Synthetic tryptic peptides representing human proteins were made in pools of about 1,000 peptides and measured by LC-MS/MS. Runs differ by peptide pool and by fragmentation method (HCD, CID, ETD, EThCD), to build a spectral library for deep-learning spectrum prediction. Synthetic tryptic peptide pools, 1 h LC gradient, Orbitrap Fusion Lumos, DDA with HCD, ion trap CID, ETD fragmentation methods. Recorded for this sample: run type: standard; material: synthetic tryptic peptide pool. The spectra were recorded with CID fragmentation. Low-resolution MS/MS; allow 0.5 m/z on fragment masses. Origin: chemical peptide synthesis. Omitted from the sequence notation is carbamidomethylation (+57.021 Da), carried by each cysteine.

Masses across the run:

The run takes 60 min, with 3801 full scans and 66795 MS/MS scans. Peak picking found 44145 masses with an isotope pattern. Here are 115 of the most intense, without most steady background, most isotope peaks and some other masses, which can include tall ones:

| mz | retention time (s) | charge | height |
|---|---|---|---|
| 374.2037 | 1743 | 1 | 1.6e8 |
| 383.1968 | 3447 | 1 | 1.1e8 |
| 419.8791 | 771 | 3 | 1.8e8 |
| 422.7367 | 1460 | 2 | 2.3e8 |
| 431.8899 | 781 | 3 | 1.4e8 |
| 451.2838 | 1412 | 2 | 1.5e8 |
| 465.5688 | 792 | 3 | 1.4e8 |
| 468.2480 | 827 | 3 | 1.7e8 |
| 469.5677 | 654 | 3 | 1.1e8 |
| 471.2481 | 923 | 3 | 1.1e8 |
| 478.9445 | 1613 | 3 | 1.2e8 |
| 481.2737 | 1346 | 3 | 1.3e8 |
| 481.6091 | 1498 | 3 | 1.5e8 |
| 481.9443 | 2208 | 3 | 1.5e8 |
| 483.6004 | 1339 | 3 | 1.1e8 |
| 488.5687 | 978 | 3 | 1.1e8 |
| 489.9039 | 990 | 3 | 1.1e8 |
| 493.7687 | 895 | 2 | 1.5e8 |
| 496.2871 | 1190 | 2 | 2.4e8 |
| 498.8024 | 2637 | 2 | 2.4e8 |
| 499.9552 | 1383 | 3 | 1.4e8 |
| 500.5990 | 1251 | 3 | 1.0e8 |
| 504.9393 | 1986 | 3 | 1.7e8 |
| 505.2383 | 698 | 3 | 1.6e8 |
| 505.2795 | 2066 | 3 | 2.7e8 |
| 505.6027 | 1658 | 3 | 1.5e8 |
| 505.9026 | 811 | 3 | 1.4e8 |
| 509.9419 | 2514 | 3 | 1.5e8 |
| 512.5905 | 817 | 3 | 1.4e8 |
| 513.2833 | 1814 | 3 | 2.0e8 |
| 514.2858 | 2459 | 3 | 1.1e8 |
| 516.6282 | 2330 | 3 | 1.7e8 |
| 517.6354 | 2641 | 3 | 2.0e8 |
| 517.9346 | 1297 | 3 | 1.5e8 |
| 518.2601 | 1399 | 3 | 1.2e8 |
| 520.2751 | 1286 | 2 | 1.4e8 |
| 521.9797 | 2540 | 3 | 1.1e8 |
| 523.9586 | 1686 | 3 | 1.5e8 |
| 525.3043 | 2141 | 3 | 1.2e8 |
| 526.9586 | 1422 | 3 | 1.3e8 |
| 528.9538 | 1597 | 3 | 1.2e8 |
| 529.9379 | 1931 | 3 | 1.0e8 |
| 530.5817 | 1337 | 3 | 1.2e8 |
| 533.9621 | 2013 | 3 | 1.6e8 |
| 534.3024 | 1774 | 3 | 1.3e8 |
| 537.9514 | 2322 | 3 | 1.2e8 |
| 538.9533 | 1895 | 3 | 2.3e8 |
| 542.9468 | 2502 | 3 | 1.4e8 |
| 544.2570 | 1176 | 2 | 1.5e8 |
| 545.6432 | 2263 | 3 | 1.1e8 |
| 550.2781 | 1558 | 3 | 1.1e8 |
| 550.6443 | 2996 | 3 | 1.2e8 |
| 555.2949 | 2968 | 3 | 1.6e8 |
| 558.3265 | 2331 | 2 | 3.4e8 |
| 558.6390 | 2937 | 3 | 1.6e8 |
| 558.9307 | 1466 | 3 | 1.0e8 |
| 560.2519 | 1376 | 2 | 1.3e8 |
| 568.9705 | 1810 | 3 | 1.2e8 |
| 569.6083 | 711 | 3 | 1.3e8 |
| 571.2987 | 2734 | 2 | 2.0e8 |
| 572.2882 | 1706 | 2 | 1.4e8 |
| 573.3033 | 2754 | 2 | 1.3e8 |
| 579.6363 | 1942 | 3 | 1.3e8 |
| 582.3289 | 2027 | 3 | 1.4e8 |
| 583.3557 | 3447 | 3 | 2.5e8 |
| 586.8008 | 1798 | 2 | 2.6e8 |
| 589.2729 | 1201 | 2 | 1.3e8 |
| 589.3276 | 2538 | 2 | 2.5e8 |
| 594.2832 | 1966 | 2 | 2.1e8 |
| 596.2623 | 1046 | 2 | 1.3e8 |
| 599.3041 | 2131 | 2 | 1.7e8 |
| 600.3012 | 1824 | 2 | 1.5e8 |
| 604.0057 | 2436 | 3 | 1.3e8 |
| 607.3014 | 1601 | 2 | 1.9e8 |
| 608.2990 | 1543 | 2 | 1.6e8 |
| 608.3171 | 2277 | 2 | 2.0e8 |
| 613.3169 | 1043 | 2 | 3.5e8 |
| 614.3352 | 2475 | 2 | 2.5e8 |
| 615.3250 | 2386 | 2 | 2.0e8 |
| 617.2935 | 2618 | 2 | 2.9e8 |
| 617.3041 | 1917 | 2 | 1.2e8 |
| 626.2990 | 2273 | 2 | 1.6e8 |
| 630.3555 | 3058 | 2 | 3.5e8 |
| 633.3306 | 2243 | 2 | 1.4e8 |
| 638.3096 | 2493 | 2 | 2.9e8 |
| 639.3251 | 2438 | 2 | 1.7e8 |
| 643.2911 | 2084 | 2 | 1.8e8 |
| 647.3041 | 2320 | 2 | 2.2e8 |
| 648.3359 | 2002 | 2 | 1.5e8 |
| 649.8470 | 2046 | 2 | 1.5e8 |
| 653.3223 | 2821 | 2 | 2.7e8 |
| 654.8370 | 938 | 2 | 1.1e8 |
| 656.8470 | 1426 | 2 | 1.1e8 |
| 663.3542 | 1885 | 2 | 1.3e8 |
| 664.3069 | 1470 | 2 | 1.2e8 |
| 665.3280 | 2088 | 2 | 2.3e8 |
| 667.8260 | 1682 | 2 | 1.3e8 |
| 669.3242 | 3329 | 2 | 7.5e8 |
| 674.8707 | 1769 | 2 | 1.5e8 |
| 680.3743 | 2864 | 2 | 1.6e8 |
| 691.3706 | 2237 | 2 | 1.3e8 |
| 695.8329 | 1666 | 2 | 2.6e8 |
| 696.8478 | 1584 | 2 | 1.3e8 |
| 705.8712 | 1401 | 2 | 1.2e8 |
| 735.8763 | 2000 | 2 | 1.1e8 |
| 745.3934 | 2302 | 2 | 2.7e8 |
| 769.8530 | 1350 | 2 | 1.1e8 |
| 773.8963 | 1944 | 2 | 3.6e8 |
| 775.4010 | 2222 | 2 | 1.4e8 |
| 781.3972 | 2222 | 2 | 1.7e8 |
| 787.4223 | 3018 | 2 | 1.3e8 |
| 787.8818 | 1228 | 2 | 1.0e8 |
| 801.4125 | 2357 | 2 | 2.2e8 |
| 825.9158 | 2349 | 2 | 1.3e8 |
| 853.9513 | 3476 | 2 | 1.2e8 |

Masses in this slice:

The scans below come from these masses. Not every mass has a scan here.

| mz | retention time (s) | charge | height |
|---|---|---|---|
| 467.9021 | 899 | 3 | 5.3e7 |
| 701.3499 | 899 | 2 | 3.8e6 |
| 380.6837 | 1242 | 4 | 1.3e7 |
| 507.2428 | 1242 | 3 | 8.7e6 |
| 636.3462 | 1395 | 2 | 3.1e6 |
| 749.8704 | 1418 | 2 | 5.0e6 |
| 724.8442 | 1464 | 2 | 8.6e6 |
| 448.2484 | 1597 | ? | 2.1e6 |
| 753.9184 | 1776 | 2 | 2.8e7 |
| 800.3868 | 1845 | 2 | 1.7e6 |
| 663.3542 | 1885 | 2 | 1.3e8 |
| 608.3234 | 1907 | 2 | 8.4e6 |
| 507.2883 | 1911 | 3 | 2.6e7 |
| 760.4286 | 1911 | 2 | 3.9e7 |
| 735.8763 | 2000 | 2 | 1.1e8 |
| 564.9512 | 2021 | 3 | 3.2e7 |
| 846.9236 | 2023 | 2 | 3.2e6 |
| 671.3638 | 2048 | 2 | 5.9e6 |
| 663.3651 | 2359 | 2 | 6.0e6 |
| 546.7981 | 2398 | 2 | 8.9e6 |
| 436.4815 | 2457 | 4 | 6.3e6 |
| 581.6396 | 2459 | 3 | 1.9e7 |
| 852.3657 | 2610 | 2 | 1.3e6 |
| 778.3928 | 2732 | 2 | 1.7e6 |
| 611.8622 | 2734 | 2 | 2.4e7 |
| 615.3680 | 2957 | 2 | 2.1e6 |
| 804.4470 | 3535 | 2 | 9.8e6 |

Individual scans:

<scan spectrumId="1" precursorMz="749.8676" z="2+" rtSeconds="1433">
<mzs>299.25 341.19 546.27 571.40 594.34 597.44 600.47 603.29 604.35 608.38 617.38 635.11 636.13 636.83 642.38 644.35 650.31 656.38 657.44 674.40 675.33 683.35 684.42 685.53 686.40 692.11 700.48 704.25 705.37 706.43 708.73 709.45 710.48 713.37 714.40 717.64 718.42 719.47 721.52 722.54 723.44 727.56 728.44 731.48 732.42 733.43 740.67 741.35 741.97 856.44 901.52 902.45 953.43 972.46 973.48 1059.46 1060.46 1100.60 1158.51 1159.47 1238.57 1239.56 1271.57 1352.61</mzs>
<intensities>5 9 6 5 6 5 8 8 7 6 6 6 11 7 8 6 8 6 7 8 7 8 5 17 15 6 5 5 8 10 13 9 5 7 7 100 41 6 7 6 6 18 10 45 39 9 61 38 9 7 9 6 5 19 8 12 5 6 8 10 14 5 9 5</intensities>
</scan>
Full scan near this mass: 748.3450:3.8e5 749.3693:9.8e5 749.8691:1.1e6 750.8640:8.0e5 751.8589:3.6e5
Candidate: VQLVCSEHGLDNK
Estimated probability: 99%
Labelled peaks: 341.19 -> b3+; 546.27 -> y5+; 683.35 -> y6+; 700.48 -> y12++; 740.67 -> precursor-H2O++; 953.43 -> b8+; 1059.46 -> y9+; 1060.46 -> y9+ 13C; 1158.51 -> y10+; 1238.57 -> b11+; 1239.56 -> b11+ 13C; 1271.57 -> y11+; 1352.61 -> b12+

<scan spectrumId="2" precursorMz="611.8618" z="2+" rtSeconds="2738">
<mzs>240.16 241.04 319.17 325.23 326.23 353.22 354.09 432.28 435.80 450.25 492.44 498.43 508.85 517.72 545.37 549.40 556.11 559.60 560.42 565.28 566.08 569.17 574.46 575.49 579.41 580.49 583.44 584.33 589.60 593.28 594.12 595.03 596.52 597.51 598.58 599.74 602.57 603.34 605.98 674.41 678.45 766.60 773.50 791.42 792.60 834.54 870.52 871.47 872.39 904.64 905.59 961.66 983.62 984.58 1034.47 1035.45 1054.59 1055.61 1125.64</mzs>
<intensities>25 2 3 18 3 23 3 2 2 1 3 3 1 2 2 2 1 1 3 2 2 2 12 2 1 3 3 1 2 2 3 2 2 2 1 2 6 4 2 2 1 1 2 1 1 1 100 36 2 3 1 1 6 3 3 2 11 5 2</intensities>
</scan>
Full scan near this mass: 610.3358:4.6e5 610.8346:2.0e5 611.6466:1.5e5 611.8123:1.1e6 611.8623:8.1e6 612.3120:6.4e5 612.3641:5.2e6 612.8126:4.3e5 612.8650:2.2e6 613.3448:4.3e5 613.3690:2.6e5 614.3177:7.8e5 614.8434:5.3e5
Candidate: PAALPVELLGSR
Estimated probability: 99%
Labelled peaks: 240.16 -> b3+; 319.17 -> y3+; 325.23 -> a4+; 353.22 -> b4+; 354.09 -> b4+ 13C; 492.44 -> y9++; 545.37 -> y5+; 870.52 -> y8+; 871.47 -> y8+ 13C; 904.64 -> b9+; 905.59 -> b9+ 13C; 983.62 -> y9+; 984.58 -> y9+ 13C; 1054.59 -> y10+; 1055.61 -> y10+ 13C

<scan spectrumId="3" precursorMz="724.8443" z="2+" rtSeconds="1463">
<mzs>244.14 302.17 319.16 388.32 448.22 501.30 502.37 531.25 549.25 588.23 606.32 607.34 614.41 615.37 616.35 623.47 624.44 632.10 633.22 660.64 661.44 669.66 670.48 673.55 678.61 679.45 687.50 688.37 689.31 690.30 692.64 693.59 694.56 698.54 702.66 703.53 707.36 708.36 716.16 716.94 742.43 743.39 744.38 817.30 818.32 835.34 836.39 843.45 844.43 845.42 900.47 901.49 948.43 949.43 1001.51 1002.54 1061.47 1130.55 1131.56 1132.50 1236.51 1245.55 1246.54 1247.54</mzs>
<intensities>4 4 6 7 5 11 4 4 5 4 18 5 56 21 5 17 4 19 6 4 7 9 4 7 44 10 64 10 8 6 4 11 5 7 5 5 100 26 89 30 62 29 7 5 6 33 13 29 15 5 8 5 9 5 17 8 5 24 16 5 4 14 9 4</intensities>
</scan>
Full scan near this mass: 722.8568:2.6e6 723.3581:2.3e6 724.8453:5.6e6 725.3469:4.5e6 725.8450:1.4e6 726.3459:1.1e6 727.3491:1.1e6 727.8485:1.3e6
Candidate: ACRLLQTGTEDQG
Estimated probability: 99%
Labelled peaks: 302.17 -> y3-NH3+; 319.16 -> y3+; 388.32 -> b3+; 448.22 -> y4+; 501.30 -> b4+; 502.37 -> b4+ 13C; 531.25 -> y5-H2O+; 549.25 -> y5+; 588.23 -> y6-H2O+; 606.32 -> y6+; 607.34 -> y6+ 13C; 614.41 -> b5+; 615.37 -> b5+ 13C; 623.47 -> b11++; 687.50 -> b12++; 707.36 -> y7+; 708.36 -> y7+ 13C; 716.16 -> precursor-H2O++; 742.43 -> b6+; 743.39 -> b6+ 13C; 817.30 -> y8-H2O+; 818.32 -> y8-NH3+; 835.34 -> y8+; 836.39 -> y8+ 13C; 843.45 -> b7+; 844.43 -> b7+ 13C; 900.47 -> b8+; 901.49 -> b8+ 13C; 948.43 -> y9+; 949.43 -> y9+ 13C; 1001.51 -> b9+; 1002.54 -> b9+ 13C; 1061.47 -> y10+; 1130.55 -> b10+; 1131.56 -> b10+ 13C; 1245.55 -> b11+; 1246.54 -> b11+ 13C

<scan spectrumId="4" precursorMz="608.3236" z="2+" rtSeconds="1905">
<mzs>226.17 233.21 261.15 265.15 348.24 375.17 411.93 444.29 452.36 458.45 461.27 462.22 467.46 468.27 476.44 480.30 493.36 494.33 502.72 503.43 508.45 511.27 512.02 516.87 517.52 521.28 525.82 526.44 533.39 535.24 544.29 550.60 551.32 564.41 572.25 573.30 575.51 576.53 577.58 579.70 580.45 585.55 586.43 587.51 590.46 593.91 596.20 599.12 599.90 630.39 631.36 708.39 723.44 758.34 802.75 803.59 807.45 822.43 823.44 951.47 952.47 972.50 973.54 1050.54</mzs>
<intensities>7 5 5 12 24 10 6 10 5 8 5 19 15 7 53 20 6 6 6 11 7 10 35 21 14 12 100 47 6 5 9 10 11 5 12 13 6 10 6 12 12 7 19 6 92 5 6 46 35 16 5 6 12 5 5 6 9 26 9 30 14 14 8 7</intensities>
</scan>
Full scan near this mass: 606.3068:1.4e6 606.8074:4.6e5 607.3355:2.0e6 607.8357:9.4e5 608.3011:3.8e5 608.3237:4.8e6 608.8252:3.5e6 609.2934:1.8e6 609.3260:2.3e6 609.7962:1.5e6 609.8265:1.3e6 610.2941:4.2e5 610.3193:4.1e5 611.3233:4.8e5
Candidate: DKTIQHVEVF
Estimated probability: 99%
Labelled peaks: 226.17 -> b2-H2O+; 265.15 -> y2+; 476.44 -> b8++; 493.36 -> y4+; 525.82 -> b9++; 586.43 -> b5+; 587.51 -> b5+ 13C; 599.12 -> precursor-H2O++; 630.39 -> y5+; 631.36 -> y5+ 13C; 723.44 -> b6+; 758.34 -> y6+; 822.43 -> b7+; 823.44 -> b7+ 13C; 951.47 -> b8+; 952.47 -> b8+ 13C; 972.50 -> y8+; 973.54 -> y8+ 13C; 1050.54 -> b9+

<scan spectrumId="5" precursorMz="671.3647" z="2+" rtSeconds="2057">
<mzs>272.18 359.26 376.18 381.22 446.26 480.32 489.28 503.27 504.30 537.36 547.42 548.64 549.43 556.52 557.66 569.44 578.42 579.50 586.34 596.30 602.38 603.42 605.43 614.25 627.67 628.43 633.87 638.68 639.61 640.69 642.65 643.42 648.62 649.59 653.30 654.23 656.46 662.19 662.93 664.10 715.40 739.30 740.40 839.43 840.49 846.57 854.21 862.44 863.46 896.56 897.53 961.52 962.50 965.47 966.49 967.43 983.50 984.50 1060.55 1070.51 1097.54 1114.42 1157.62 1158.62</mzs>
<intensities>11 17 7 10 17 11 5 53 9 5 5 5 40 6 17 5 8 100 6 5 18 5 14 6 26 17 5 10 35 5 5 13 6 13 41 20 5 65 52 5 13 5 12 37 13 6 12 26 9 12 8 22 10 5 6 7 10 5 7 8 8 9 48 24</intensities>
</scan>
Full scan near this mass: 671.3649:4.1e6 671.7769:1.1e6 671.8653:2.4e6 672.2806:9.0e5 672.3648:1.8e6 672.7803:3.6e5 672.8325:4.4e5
Candidate: PPSVVM[Oxidation]LVGSSPR
Estimated probability: 95%
Other contenders: PSPVVM[Oxidation]LVGSSPR - 5%
Labelled peaks (first sequence): 272.18 -> y2+; 359.26 -> y3+; 381.22 -> b4+; 446.26 -> y4+; 480.32 -> b5+; 503.27 -> y5+; 504.30 -> y5+ 13C; 602.38 -> y6+; 603.42 -> y6+ 13C; 662.19 -> precursor-H2O++; 715.40 -> y7+; 740.40 -> b7+; 839.43 -> b8+; 840.49 -> b8+ 13C; 862.44 -> y8+; 863.46 -> y8+ 13C; 896.56 -> b9+; 897.53 -> b9+ 13C; 961.52 -> y9+; 962.50 -> y9+ 13C; 965.47 -> b10-H2O+; 966.49 -> b10-NH3+; 983.50 -> b10+; 984.50 -> b10+ 13C; 1060.55 -> y10+; 1070.51 -> b11+

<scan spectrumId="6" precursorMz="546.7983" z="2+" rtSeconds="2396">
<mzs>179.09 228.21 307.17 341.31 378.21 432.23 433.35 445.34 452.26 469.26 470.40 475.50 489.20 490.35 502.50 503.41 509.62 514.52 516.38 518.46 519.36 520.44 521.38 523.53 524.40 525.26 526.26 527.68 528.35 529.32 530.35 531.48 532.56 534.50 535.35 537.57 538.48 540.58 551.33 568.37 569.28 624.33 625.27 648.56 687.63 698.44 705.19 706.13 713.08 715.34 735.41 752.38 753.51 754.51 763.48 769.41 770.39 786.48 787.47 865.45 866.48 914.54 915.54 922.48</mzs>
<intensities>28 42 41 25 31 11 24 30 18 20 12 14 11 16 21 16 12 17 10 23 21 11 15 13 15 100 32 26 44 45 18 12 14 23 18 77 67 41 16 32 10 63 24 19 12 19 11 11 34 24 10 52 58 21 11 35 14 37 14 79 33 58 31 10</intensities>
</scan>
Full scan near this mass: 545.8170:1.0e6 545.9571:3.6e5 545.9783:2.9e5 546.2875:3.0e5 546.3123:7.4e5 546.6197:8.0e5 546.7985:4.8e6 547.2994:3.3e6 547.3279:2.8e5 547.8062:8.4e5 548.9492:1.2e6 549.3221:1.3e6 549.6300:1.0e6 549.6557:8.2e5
Candidate: LNLQVFAKC
Estimated probability: 99%
Labelled peaks: 179.09 -> y1+; 228.21 -> b2+; 307.17 -> y2+; 341.31 -> b3+; 378.21 -> y3+; 433.35 -> y7++; 452.26 -> b4-NH3+; 469.26 -> b4+; 490.35 -> y8++; 525.26 -> y4+; 526.26 -> y4+ 13C; 537.57 -> precursor-H2O++; 551.33 -> b5-NH3+; 568.37 -> b5+; 569.28 -> b5+ 13C; 624.33 -> y5+; 625.27 -> y5+ 13C; 698.44 -> b6-NH3+; 715.34 -> b6+; 735.41 -> y6-NH3+; 752.38 -> y6+; 786.48 -> b7+; 787.47 -> b7+ 13C; 865.45 -> y7+; 866.48 -> y7+ 13C; 914.54 -> b8+; 915.54 -> b8+ 13C

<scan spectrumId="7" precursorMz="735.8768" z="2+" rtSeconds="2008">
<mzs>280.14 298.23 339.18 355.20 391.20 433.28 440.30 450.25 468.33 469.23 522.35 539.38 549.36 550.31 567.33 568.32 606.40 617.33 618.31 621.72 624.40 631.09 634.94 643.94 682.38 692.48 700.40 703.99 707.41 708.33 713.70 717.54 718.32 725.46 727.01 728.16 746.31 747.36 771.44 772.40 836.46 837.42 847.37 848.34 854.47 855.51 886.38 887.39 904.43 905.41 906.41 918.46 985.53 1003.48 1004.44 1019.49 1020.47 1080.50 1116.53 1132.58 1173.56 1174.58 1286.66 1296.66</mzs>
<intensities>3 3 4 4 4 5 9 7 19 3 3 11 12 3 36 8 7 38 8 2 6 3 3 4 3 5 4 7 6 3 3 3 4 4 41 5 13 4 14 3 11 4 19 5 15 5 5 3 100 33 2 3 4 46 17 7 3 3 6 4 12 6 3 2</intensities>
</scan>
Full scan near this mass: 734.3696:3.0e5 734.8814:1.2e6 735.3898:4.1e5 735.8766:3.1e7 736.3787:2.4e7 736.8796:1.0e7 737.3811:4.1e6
Candidate: SPLGLVGTEPESER
Estimated probability: 99%
Labelled peaks: 280.14 -> b3-H2O+; 298.23 -> b3+; 355.20 -> b4+; 391.20 -> y3+; 440.30 -> a5+; 450.25 -> b5-H2O+; 468.33 -> b5+; 469.23 -> b5+ 13C; 539.38 -> a6+; 549.36 -> b6-H2O+; 550.31 -> b6-H2O+ 13C; 567.33 -> b6+; 568.32 -> b6+ 13C; 606.40 -> b7-H2O+; 617.33 -> y5+; 618.31 -> y5+ 13C; 624.40 -> b7+; 643.94 -> y12++; 692.48 -> y13++; 707.41 -> b8-H2O+; 708.33 -> b8-H2O+ 13C; 725.46 -> b8+; 727.01 -> precursor-H2O++; 746.31 -> y6+; 747.36 -> y6+ 13C; 836.46 -> b9-H2O+; 837.42 -> b9-H2O+ 13C; 847.37 -> y7+; 848.34 -> y7+ 13C; 854.47 -> b9+; 855.51 -> b9+ 13C; 886.38 -> y8-H2O+; 904.43 -> y8+; 905.41 -> y8+ 13C; 985.53 -> y9-H2O+; 1003.48 -> y9+; 1004.44 -> y9+ 13C; 1080.50 -> b11+; 1116.53 -> y10+; 1173.56 -> y11+; 1174.58 -> y11+ 13C; 1286.66 -> y12+; 1296.66 -> b13+

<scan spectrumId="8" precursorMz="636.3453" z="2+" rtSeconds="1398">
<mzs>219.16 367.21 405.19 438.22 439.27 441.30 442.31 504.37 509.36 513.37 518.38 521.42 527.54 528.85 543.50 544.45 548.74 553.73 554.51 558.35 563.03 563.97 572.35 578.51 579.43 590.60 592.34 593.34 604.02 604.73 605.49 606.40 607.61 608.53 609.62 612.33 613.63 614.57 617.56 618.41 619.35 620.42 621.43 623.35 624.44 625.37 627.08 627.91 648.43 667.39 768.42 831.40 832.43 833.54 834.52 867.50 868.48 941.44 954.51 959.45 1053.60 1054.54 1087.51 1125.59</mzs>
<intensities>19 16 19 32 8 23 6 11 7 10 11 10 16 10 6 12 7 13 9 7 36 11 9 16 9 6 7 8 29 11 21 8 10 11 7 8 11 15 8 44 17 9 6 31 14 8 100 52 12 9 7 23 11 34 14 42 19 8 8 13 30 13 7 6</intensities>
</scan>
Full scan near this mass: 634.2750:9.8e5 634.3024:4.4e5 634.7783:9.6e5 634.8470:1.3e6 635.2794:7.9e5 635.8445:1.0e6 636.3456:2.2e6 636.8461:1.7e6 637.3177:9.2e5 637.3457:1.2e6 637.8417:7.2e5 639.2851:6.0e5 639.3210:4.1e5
Candidate: LAKQPETVSVAE
Estimated probability: 99%
Labelled peaks: 219.16 -> y2+; 405.19 -> y4+; 441.30 -> b4+; 442.31 -> b4+ 13C; 504.37 -> y5+; 544.45 -> y10++; 563.03 -> b11++; 627.08 -> precursor-H2O++; 667.39 -> b6+; 768.42 -> b7+; 831.40 -> y8+; 832.43 -> y8+ 13C; 867.50 -> b8+; 868.48 -> b8+ 13C; 941.44 -> y9-H2O+; 954.51 -> b9+; 959.45 -> y9+; 1053.60 -> b10+; 1054.54 -> b10+ 13C; 1087.51 -> y10+

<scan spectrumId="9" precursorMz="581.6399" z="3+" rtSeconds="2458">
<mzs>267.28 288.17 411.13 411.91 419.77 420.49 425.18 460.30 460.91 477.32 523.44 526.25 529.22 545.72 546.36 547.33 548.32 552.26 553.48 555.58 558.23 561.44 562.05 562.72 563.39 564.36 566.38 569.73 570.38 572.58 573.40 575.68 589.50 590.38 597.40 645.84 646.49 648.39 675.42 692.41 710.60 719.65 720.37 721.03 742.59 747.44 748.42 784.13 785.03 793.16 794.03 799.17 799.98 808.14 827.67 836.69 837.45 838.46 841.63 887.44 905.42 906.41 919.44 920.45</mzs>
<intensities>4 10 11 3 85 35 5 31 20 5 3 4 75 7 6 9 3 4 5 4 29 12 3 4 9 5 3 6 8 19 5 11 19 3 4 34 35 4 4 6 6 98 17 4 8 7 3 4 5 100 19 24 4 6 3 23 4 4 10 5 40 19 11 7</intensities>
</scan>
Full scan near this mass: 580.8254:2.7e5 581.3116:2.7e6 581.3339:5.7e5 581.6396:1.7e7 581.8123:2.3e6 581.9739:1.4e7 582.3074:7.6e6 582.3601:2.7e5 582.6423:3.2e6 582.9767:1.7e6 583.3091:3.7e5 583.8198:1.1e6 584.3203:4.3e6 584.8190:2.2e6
Candidate: ASFFLSHDQRFFLK
Estimated probability: 99%
Labelled peaks: 288.17 -> b3-H2O+; 419.77 -> y6++; 477.32 -> y7++; 529.22 -> y12+++; 558.23 -> y13+++; 566.38 -> b5+; 575.68 -> precursor-H2O+++; 589.50 -> y9++; 645.84 -> y10++; 719.65 -> y11++; 793.16 -> y12++; 799.17 -> b13++; 836.69 -> y13++; 905.42 -> b8+; 906.41 -> b8+ 13C

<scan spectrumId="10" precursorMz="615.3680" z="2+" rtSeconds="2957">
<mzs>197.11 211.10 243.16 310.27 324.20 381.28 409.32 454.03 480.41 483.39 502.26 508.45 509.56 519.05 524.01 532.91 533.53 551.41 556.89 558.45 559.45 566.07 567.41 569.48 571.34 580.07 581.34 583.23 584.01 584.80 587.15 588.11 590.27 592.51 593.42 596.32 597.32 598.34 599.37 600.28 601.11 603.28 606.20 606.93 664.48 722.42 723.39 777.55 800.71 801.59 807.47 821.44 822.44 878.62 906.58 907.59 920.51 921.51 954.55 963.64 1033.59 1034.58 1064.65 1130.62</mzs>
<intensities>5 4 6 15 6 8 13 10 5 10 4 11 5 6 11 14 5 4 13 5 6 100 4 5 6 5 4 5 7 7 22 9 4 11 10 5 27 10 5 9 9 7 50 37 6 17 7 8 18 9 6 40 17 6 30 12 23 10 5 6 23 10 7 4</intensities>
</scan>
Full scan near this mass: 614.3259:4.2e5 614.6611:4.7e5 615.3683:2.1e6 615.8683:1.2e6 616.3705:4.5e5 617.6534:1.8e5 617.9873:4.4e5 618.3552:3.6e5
Candidate: VPLVVRLEGTF
Estimated probability: 99%
Labelled peaks: 197.11 -> b2+; 310.27 -> b3+; 324.20 -> y3+; 381.28 -> a4+; 409.32 -> b4+; 454.03 -> b8++; 480.41 -> a5+; 508.45 -> b5+; 509.56 -> b5+ 13C; 532.91 -> b10++; 556.89 -> y10-H2O++; 566.07 -> y10++; 606.20 -> precursor-H2O++; 664.48 -> b6+; 722.42 -> y6+; 723.39 -> y6+ 13C; 777.55 -> b7+; 821.44 -> y7+; 822.44 -> y7+ 13C; 878.62 -> a8+; 906.58 -> b8+; 907.59 -> b8+ 13C; 920.51 -> y8+; 921.51 -> y8+ 13C; 963.64 -> b9+; 1033.59 -> y9+; 1034.58 -> y9+ 13C; 1064.65 -> b10+; 1130.62 -> y10+

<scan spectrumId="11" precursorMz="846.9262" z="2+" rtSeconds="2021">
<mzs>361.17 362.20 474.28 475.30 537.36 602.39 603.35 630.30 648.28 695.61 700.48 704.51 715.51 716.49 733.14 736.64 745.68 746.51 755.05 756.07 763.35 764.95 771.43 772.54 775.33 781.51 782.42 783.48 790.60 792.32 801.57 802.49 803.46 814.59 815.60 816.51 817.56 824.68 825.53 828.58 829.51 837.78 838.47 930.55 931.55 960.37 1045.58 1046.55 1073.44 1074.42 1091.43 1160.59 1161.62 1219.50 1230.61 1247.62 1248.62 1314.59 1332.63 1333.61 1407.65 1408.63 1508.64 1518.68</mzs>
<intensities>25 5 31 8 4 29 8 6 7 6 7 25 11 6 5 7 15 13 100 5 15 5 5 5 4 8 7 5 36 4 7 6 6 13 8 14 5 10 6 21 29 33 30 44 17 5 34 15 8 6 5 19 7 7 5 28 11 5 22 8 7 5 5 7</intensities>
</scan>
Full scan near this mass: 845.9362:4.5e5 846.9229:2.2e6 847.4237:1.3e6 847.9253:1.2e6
Candidate: IATCSDDNTLKIWR
Estimated probability: 99%
Labelled peaks: 361.17 -> y2+; 362.20 -> y2+ 13C; 474.28 -> y3+; 475.30 -> y3+ 13C; 602.39 -> y4+; 603.35 -> y4+ 13C; 630.30 -> b6-H2O+; 648.28 -> b6+; 704.51 -> y11++; 715.51 -> y5+; 716.49 -> y5+ 13C; 755.05 -> y12++; 763.35 -> b7+; 781.51 -> y13-H2O++; 790.60 -> y13++; 816.51 -> y6+; 817.56 -> y6+ 13C; 837.78 -> precursor-H2O++; 930.55 -> y7+; 931.55 -> y7+ 13C; 960.37 -> b9-H2O+; 1045.58 -> y8+; 1046.55 -> y8+ 13C; 1073.44 -> b10-H2O+; 1091.43 -> b10+; 1160.59 -> y9+; 1161.62 -> y9+ 13C; 1219.50 -> b11+; 1230.61 -> y10-NH3+; 1247.62 -> y10+; 1248.62 -> y10+ 13C; 1314.59 -> b12-H2O+; 1332.63 -> b12+; 1333.61 -> b12+ 13C; 1407.65 -> y11+; 1408.63 -> y11+ 13C; 1508.64 -> y12+; 1518.68 -> b13+

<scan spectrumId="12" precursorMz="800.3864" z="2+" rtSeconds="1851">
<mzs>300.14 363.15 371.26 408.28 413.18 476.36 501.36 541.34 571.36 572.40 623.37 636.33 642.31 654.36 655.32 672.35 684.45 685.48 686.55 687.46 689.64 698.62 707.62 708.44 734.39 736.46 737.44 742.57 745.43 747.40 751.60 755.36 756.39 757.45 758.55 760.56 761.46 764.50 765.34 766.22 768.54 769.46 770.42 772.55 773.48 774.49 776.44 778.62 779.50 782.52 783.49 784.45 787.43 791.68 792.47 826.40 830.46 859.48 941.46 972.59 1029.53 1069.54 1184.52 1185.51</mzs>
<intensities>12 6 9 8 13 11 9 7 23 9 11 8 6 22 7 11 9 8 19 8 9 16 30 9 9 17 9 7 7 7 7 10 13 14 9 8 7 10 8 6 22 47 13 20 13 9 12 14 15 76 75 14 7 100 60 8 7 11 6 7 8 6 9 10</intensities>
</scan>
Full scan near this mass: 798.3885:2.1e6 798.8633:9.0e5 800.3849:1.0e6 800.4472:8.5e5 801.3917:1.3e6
Candidate: VSTQDQQEIYNFK
Estimated probability: 99%
Labelled peaks: 408.28 -> y3+; 571.36 -> y4+; 572.40 -> y4+ 13C; 642.31 -> b6-NH3+; 684.45 -> y5+; 707.62 -> y11++; 769.46 -> b7-H2O+; 770.42 -> b7-H2O+ 13C; 787.43 -> b7+; 791.68 -> precursor-H2O++; 941.46 -> y7+; 1029.53 -> b9+; 1069.54 -> y8+; 1184.52 -> y9+

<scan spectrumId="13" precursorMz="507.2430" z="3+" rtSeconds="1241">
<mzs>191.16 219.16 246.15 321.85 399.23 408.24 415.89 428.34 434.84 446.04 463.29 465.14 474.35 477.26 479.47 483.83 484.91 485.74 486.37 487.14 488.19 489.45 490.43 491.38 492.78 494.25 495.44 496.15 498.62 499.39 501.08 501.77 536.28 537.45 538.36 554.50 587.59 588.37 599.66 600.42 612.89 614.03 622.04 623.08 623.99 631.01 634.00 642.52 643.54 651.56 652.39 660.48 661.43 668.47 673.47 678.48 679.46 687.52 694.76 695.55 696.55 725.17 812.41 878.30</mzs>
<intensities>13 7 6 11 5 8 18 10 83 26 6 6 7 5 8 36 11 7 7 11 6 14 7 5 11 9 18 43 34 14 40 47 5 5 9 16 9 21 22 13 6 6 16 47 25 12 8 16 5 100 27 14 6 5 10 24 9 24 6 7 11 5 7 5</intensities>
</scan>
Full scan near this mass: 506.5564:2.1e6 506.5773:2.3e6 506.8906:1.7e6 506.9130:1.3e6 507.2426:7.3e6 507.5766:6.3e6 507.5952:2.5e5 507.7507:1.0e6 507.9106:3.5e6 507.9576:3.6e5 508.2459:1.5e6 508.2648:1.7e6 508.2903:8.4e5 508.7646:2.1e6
Candidate: AFGHCTGFHGSTLK
Estimated probability: 99%
Labelled peaks: 191.16 -> a2+; 219.16 -> b2+; 321.85 -> y6++; 434.84 -> y12+++; 474.35 -> y9++; 483.83 -> y13+++; 554.50 -> y10++; 623.08 -> y11++; 631.01 -> b12++; 642.52 -> y6+ or y12-H2O++; 651.56 -> y12++; 678.48 -> b13-H2O++; 687.52 -> b13++; 878.30 -> b8+

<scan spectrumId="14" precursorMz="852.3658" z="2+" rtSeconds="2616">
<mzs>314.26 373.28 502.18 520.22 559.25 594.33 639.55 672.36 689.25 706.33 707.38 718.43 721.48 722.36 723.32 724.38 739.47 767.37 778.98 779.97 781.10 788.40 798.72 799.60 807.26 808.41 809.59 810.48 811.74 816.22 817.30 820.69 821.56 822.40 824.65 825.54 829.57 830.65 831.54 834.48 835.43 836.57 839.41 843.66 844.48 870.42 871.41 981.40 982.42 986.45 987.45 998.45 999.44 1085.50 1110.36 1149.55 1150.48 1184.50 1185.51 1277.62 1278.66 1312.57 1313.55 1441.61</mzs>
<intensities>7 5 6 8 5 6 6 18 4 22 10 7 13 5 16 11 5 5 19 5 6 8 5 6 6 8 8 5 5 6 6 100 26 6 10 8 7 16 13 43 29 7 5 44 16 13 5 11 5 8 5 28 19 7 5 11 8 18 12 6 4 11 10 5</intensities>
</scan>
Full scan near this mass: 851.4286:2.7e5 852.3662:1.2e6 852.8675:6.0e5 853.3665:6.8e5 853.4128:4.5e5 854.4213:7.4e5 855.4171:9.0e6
Candidate: DIHDIEFQWQEDE
Estimated probability: 99%
Labelled peaks: 502.18 -> y4-H2O+; 520.22 -> y4+; 594.33 -> b5+; 689.25 -> y5-NH3+; 706.33 -> y5+; 707.38 -> y5+ 13C; 721.48 -> b11++; 723.32 -> b6+; 778.98 -> b12++; 816.22 -> y6-H2O+; 834.48 -> y6+; 835.43 -> y6+ 13C; 843.66 -> precursor-H2O++; 870.42 -> b7+; 871.41 -> b7+ 13C; 981.40 -> y7+; 982.42 -> y7+ 13C; 998.45 -> b8+; 999.44 -> b8+ 13C; 1110.36 -> y8+; 1184.50 -> b9+; 1185.51 -> b9+ 13C; 1312.57 -> b10+; 1313.55 -> b10+ 13C; 1441.61 -> b11+

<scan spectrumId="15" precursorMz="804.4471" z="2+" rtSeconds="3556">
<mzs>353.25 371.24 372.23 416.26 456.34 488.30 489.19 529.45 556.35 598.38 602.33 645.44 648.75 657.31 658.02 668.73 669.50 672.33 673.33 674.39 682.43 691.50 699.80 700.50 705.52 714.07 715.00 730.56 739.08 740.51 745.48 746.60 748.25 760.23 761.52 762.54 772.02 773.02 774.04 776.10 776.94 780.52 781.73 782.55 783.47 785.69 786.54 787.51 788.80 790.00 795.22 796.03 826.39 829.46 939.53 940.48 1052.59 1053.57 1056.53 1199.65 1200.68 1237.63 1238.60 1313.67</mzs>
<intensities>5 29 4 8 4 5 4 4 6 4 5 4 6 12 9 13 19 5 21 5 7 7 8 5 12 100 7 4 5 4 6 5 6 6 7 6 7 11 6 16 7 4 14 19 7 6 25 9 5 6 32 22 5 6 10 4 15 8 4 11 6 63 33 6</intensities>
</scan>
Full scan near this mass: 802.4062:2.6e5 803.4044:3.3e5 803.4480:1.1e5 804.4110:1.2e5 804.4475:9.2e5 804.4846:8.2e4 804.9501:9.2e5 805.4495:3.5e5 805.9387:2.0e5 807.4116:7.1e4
Candidate: KEIPPNFLLFNLY
Estimated probability: 99%
Labelled peaks: 353.25 -> b3-H2O+; 371.24 -> b3+; 372.23 -> b3+ 13C; 556.35 -> y4+; 657.31 -> b11++; 669.50 -> y5+; 714.07 -> b12++; 782.55 -> y6+; 783.47 -> y6+ 13C; 795.22 -> precursor-H2O++; 826.39 -> b7+; 939.53 -> b8+; 940.48 -> b8+ 13C; 1052.59 -> b9+; 1053.57 -> b9+ 13C; 1199.65 -> b10+; 1200.68 -> b10+ 13C; 1237.63 -> y10+; 1238.60 -> y10+ 13C; 1313.67 -> b11+

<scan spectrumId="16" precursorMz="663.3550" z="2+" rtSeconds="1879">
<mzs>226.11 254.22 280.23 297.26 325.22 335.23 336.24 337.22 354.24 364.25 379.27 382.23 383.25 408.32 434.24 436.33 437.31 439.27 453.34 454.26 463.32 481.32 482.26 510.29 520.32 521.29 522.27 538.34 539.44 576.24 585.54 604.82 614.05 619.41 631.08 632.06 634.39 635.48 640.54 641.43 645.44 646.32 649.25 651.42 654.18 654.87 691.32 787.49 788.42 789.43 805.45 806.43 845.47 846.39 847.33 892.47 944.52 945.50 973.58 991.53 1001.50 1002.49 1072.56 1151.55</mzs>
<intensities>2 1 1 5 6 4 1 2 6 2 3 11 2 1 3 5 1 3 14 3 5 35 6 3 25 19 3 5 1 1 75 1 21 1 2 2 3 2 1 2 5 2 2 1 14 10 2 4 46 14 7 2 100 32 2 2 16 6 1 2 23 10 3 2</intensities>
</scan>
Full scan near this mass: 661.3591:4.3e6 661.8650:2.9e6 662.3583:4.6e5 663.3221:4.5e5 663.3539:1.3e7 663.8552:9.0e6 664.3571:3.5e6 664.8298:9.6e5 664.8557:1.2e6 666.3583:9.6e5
Candidate: VGPAGVGPGLSVCR
Estimated probability: 99%
Labelled peaks: 297.26 -> a4+; 325.22 -> b4+; 335.23 -> y2+; 354.24 -> a5+; 364.25 -> b5-H2O+; 382.23 -> b5+; 383.25 -> b5+ 13C; 434.24 -> y3+; 453.34 -> a6+; 463.32 -> b6-H2O+; 481.32 -> b6+; 482.26 -> b6+ 13C; 510.29 -> a7+; 520.32 -> b7-H2O+; 521.29 -> y4+; 522.27 -> y4+ 13C; 538.34 -> b7+; 539.44 -> b7+ 13C; 585.54 -> y12++; 614.05 -> y13++; 634.39 -> y5+; 654.18 -> precursor-H2O++; 787.49 -> b10-H2O+; 788.42 -> y7+; 789.43 -> y7+ 13C; 805.45 -> b10+; 806.43 -> b10+ 13C; 845.47 -> y8+; 846.39 -> y8+ 13C; 892.47 -> b11+; 944.52 -> y9+; 945.50 -> y9+ 13C; 991.53 -> b12+; 1001.50 -> y10+; 1002.49 -> y10+ 13C; 1072.56 -> y11+

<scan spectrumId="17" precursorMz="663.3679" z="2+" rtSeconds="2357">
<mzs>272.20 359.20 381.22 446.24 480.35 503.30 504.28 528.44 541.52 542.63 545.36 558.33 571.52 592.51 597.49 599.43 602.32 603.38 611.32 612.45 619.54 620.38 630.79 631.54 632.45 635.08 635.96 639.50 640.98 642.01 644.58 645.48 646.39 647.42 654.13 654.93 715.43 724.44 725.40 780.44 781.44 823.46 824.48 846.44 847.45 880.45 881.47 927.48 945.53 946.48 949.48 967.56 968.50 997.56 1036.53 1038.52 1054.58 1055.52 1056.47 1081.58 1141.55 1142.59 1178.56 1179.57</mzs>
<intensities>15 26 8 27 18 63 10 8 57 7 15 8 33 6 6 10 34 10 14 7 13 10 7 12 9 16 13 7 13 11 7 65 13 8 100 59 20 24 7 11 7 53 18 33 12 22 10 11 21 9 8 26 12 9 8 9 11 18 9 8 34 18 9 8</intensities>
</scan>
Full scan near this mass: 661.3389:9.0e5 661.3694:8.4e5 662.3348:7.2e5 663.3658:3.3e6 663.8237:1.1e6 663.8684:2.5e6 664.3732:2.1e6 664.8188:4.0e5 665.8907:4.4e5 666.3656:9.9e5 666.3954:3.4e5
Compared with scan 5, the neutral mass is about 15.99 Da lighter. Recurring here: scan 5's b4+, b5+, y2+, y3+, y4+, y5+, y6+ and y7+. Moved by the same mass: scan 5's b7+ to 724.44, b8+ to 823.46, b9+ to 880.45, b10+ to 967.56, b11+ to 1054.58.
Candidate: PPSVVMLVGSSPR
Estimated probability: 98%
Labelled peaks: 272.20 -> y2+; 359.20 -> y3+; 381.22 -> b4+; 446.24 -> y4+; 480.35 -> b5+; 503.30 -> y5+; 504.28 -> y5+ 13C; 602.32 -> y6+; 603.38 -> y6+ 13C; 611.32 -> b6+; 612.45 -> b6+ 13C; 654.13 -> precursor-H2O++; 715.43 -> y7+; 724.44 -> b7+; 725.40 -> b7+ 13C; 823.46 -> b8+; 824.48 -> b8+ 13C; 846.44 -> y8+; 847.45 -> y8+ 13C; 880.45 -> b9+; 881.47 -> b9+ 13C; 927.48 -> y9-H2O+; 945.53 -> y9+; 946.48 -> y9+ 13C; 949.48 -> b10-H2O+; 967.56 -> b10+; 968.50 -> b10+ 13C; 1036.53 -> b11-H2O+; 1054.58 -> b11+

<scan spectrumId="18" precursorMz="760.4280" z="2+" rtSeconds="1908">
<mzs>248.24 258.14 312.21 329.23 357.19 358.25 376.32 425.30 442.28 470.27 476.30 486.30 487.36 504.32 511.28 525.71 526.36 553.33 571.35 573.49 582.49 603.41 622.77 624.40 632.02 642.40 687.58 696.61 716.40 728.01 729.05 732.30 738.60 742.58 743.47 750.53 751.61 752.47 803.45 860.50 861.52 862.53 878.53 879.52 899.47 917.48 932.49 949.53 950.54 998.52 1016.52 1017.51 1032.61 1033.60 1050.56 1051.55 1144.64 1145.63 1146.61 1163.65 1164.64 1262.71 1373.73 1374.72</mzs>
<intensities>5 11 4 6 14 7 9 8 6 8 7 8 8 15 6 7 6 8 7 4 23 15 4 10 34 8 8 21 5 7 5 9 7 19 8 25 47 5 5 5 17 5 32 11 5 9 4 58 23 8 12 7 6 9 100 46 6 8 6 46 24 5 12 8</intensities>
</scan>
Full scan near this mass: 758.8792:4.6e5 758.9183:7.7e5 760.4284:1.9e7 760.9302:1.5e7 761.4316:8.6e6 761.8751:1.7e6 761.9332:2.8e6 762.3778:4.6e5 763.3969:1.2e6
Candidate: GAEVLTAQFVQKTK
Estimated probability: 99%
Labelled peaks: 248.24 -> y2+; 258.14 -> b3+; 329.23 -> a4+; 357.19 -> b4+; 376.32 -> y3+; 442.28 -> a5+; 470.27 -> b5+; 486.30 -> y4-H2O+; 487.36 -> y4-NH3+; 504.32 -> y4+; 553.33 -> b6-H2O+; 571.35 -> b6+; 582.49 -> y10++; 603.41 -> y5+; 624.40 -> b7-H2O+; 632.02 -> y11++; 642.40 -> b7+; 687.58 -> b13++ or y12-H2O++; 696.61 -> y12++; 750.53 -> y6+; 751.61 -> precursor-H2O++; 860.50 -> y7-H2O+; 861.52 -> y7-NH3+; 862.53 -> y7-NH3+ 13C; 878.53 -> y7+; 879.52 -> y7+ 13C; 899.47 -> b9-H2O+; 917.48 -> b9+; 932.49 -> y8-NH3+; 949.53 -> y8+; 950.54 -> y8+ 13C; 998.52 -> b10-H2O+; 1016.52 -> b10+; 1017.51 -> b10+ 13C; 1032.61 -> y9-H2O+; 1033.60 -> y9-NH3+; 1050.56 -> y9+; 1051.55 -> y9+ 13C; 1144.64 -> b11+; 1145.63 -> y10-H2O+; 1163.65 -> y10+; 1164.64 -> y10+ 13C; 1262.71 -> y11+; 1373.73 -> b13+

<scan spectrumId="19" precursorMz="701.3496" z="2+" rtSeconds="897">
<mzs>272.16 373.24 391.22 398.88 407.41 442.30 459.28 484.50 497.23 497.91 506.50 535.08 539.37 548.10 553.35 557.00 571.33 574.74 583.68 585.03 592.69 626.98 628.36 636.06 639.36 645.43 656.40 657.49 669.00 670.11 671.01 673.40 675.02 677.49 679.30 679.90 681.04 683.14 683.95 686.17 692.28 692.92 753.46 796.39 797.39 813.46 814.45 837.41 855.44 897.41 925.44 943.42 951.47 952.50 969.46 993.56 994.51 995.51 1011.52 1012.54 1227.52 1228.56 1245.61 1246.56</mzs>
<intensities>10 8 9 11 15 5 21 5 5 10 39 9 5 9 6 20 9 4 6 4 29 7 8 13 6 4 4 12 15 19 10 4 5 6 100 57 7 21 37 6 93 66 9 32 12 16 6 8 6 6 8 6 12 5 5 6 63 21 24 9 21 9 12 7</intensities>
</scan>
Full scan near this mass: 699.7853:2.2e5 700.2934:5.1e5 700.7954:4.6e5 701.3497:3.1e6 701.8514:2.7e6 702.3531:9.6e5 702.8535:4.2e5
Candidate: MSATPTPAGEGARR
Estimated probability: 99%
Labelled peaks: 272.16 -> b3-H2O+; 373.24 -> b4-H2O+; 391.22 -> b4+; 407.41 -> y8++; 442.30 -> y4-NH3+; 459.28 -> y4+; 506.50 -> y10++; 557.00 -> y11++; 571.33 -> b6-H2O+ or y5-NH3+; 592.69 -> y12++; 628.36 -> y6-NH3+; 636.06 -> y13++; 645.43 -> y6+; 686.17 -> b7+; 692.28 -> precursor-H2O++; 796.39 -> b9-H2O+ or y8-NH3+; 813.46 -> y8+; 897.41 -> y9-NH3+; 925.44 -> b10-H2O+; 943.42 -> b10+; 993.56 -> y10-H2O+; 994.51 -> y10-NH3+; 995.51 -> y10-NH3+ 13C; 1011.52 -> y10+; 1012.54 -> y10+ 13C; 1227.52 -> b13+; 1228.56 -> b13+ 13C

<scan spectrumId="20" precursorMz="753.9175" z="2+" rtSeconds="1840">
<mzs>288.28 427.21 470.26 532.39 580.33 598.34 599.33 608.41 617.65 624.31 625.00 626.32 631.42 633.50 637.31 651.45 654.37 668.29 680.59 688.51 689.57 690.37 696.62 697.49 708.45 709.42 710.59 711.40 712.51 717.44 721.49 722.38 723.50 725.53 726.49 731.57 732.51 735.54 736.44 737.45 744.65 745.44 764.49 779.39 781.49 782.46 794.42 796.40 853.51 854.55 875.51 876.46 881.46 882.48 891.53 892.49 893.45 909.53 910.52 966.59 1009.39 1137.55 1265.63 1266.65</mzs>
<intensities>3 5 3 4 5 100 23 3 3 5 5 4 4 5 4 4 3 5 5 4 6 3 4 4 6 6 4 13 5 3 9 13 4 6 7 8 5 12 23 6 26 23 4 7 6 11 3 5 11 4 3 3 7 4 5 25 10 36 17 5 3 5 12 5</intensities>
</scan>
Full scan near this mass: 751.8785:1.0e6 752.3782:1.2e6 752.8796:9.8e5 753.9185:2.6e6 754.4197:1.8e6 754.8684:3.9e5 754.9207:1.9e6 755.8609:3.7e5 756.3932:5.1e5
Candidate: LQGNQLAALPPQEK
Estimated probability: 99%
Labelled peaks: 580.33 -> y5-H2O+; 598.34 -> y5+; 599.33 -> y5+ 13C; 626.32 -> a6+; 633.50 -> y12++; 637.31 -> b6-NH3+; 654.37 -> b6+; 708.45 -> b7-NH3+; 711.40 -> y6+; 712.51 -> y6+ 13C; 725.53 -> b7+; 764.49 -> y7-H2O+; 779.39 -> b8-NH3+; 782.46 -> y7+; 796.40 -> b8+; 853.51 -> y8+; 854.55 -> y8+ 13C; 891.53 -> b9-H2O+; 892.49 -> b9-NH3+; 893.45 -> b9-NH3+ 13C; 909.53 -> b9+; 910.52 -> b9+ 13C; 966.59 -> y9+; 1265.63 -> y12+; 1266.65 -> y12+ 13C

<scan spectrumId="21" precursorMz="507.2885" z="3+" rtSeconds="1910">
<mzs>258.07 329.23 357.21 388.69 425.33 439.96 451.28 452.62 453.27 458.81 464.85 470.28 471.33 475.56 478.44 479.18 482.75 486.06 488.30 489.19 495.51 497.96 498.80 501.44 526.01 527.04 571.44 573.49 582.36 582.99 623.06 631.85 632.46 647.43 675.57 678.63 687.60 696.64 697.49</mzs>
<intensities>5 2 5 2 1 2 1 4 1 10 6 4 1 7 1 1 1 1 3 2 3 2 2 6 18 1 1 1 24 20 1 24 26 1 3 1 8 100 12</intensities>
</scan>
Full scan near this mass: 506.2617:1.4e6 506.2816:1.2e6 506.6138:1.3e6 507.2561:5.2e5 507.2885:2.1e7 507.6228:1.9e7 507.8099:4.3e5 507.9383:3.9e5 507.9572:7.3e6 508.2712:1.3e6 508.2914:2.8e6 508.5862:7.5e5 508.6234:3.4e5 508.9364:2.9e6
The same neutral mass as scan 18, in a different charge state and at about the same time. The peaks in common include scan 18's b3+, b4+, b5+, y10++, y11++ and y12++.
Candidate: GAEVLTAQFVQKTK
Estimated probability: 99%
Labelled peaks: 258.07 -> b3+; 329.23 -> a4+; 357.21 -> b4+; 439.96 -> y7++; 470.28 -> b5+; 471.33 -> b5+ 13C; 475.56 -> y8++; 501.44 -> precursor-H2O+++; 526.01 -> y9++; 582.36 -> y10++; 631.85 -> y11++; 687.60 -> b13++ or y12-H2O++; 696.64 -> y12++

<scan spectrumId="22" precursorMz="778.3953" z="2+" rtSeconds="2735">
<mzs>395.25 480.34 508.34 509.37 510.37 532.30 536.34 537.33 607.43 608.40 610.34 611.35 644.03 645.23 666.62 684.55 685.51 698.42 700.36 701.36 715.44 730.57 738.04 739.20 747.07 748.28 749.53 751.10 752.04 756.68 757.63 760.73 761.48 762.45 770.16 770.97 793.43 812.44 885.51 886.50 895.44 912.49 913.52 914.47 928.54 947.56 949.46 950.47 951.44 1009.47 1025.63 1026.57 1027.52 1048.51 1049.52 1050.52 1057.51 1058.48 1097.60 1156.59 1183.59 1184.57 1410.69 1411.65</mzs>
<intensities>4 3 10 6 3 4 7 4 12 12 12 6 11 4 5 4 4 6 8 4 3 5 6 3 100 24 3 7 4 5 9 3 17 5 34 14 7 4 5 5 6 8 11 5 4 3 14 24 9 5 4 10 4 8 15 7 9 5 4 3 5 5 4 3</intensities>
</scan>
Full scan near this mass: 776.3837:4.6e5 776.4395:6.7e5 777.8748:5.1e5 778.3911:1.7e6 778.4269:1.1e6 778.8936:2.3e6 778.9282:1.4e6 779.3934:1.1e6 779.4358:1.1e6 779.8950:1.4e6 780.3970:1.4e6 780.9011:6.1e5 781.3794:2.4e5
Candidate: WDASAITLQM[Oxidation]LYK
Estimated probability: 40%
Other contenders: DEERLREEARPR - 5%
Labelled peaks (first sequence): 698.42 -> y5+; 793.43 -> y6-H2O+; 895.44 -> y7-NH3+; 912.49 -> y7+; 1025.63 -> y8+; 1183.59 -> y10+; 1184.57 -> y10+ 13C

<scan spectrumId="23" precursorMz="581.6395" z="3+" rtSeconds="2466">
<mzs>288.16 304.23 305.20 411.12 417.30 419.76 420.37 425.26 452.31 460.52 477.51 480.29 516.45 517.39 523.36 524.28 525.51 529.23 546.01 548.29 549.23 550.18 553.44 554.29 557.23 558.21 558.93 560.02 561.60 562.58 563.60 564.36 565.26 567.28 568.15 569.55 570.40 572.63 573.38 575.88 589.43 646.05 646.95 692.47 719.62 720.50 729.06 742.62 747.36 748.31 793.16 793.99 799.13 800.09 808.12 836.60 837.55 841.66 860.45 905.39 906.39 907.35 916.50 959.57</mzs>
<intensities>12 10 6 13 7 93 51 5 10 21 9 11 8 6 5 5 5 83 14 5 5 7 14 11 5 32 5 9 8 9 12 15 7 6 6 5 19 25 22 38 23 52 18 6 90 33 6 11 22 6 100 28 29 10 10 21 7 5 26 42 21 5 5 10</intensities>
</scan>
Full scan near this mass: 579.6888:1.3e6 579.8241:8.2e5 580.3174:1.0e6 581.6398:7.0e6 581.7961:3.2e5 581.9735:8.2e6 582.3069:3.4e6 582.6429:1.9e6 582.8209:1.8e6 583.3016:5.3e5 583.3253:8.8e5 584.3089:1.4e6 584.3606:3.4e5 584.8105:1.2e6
Same precursor as scan 9 and at about the same time. The peaks in common include scan 9's y7++, y9++, y10++, y11++, y12++, y12+++, y13++ and y13+++.
Candidate: ASFFLSHDQRFFLK
Estimated probability: 99%
Labelled peaks: 288.16 -> b3-H2O+; 419.76 -> y6++; 477.51 -> y7++; 529.23 -> y12+++; 546.01 -> y8++; 548.29 -> b5-H2O+; 558.21 -> y13+++; 575.88 -> precursor-H2O+++; 589.43 -> y9++; 646.05 -> y10++; 692.47 -> y5-H2O+; 719.62 -> y11++; 742.62 -> b12++; 793.16 -> y12++; 799.13 -> b13++; 836.60 -> y13++; 905.39 -> b8+; 906.39 -> b8+ 13C

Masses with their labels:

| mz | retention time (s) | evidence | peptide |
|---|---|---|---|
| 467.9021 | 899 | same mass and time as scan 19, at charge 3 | MSATPTPAGEGARR |
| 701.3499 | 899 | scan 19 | MSATPTPAGEGARR |
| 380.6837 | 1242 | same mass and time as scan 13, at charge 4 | AFGHCTGFHGSTLK |
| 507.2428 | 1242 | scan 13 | AFGHCTGFHGSTLK |
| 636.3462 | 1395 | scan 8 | LAKQPETVSVAE |
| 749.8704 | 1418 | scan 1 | VQLVCSEHGLDNK |
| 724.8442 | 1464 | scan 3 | ACRLLQTGTEDQG |
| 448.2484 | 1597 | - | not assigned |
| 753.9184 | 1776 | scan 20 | LQGNQLAALPPQEK |
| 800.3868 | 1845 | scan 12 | VSTQDQQEIYNFK |
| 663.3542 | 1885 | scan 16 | VGPAGVGPGLSVCR |
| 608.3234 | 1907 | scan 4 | DKTIQHVEVF |
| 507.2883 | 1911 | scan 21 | GAEVLTAQFVQKTK |
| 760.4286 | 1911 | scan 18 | GAEVLTAQFVQKTK |
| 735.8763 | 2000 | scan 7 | SPLGLVGTEPESER |
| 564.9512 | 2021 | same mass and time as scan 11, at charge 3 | IATCSDDNTLKIWR |
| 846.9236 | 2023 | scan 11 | IATCSDDNTLKIWR |
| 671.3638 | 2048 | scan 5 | PPSVVM[Oxidation]LVGSSPR |
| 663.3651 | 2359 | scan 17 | PPSVVMLVGSSPR |
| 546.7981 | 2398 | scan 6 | LNLQVFAKC |
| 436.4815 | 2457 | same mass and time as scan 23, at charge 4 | ASFFLSHDQRFFLK |
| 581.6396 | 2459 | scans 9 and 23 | ASFFLSHDQRFFLK |
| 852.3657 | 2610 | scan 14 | DIHDIEFQWQEDE |
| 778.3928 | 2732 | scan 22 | WDASAITLQM[Oxidation]LYK (only a guess) |
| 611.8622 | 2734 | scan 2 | PAALPVELLGSR |
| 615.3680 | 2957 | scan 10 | VPLVVRLEGTF |
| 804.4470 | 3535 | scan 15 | KEIPPNFLLFNLY |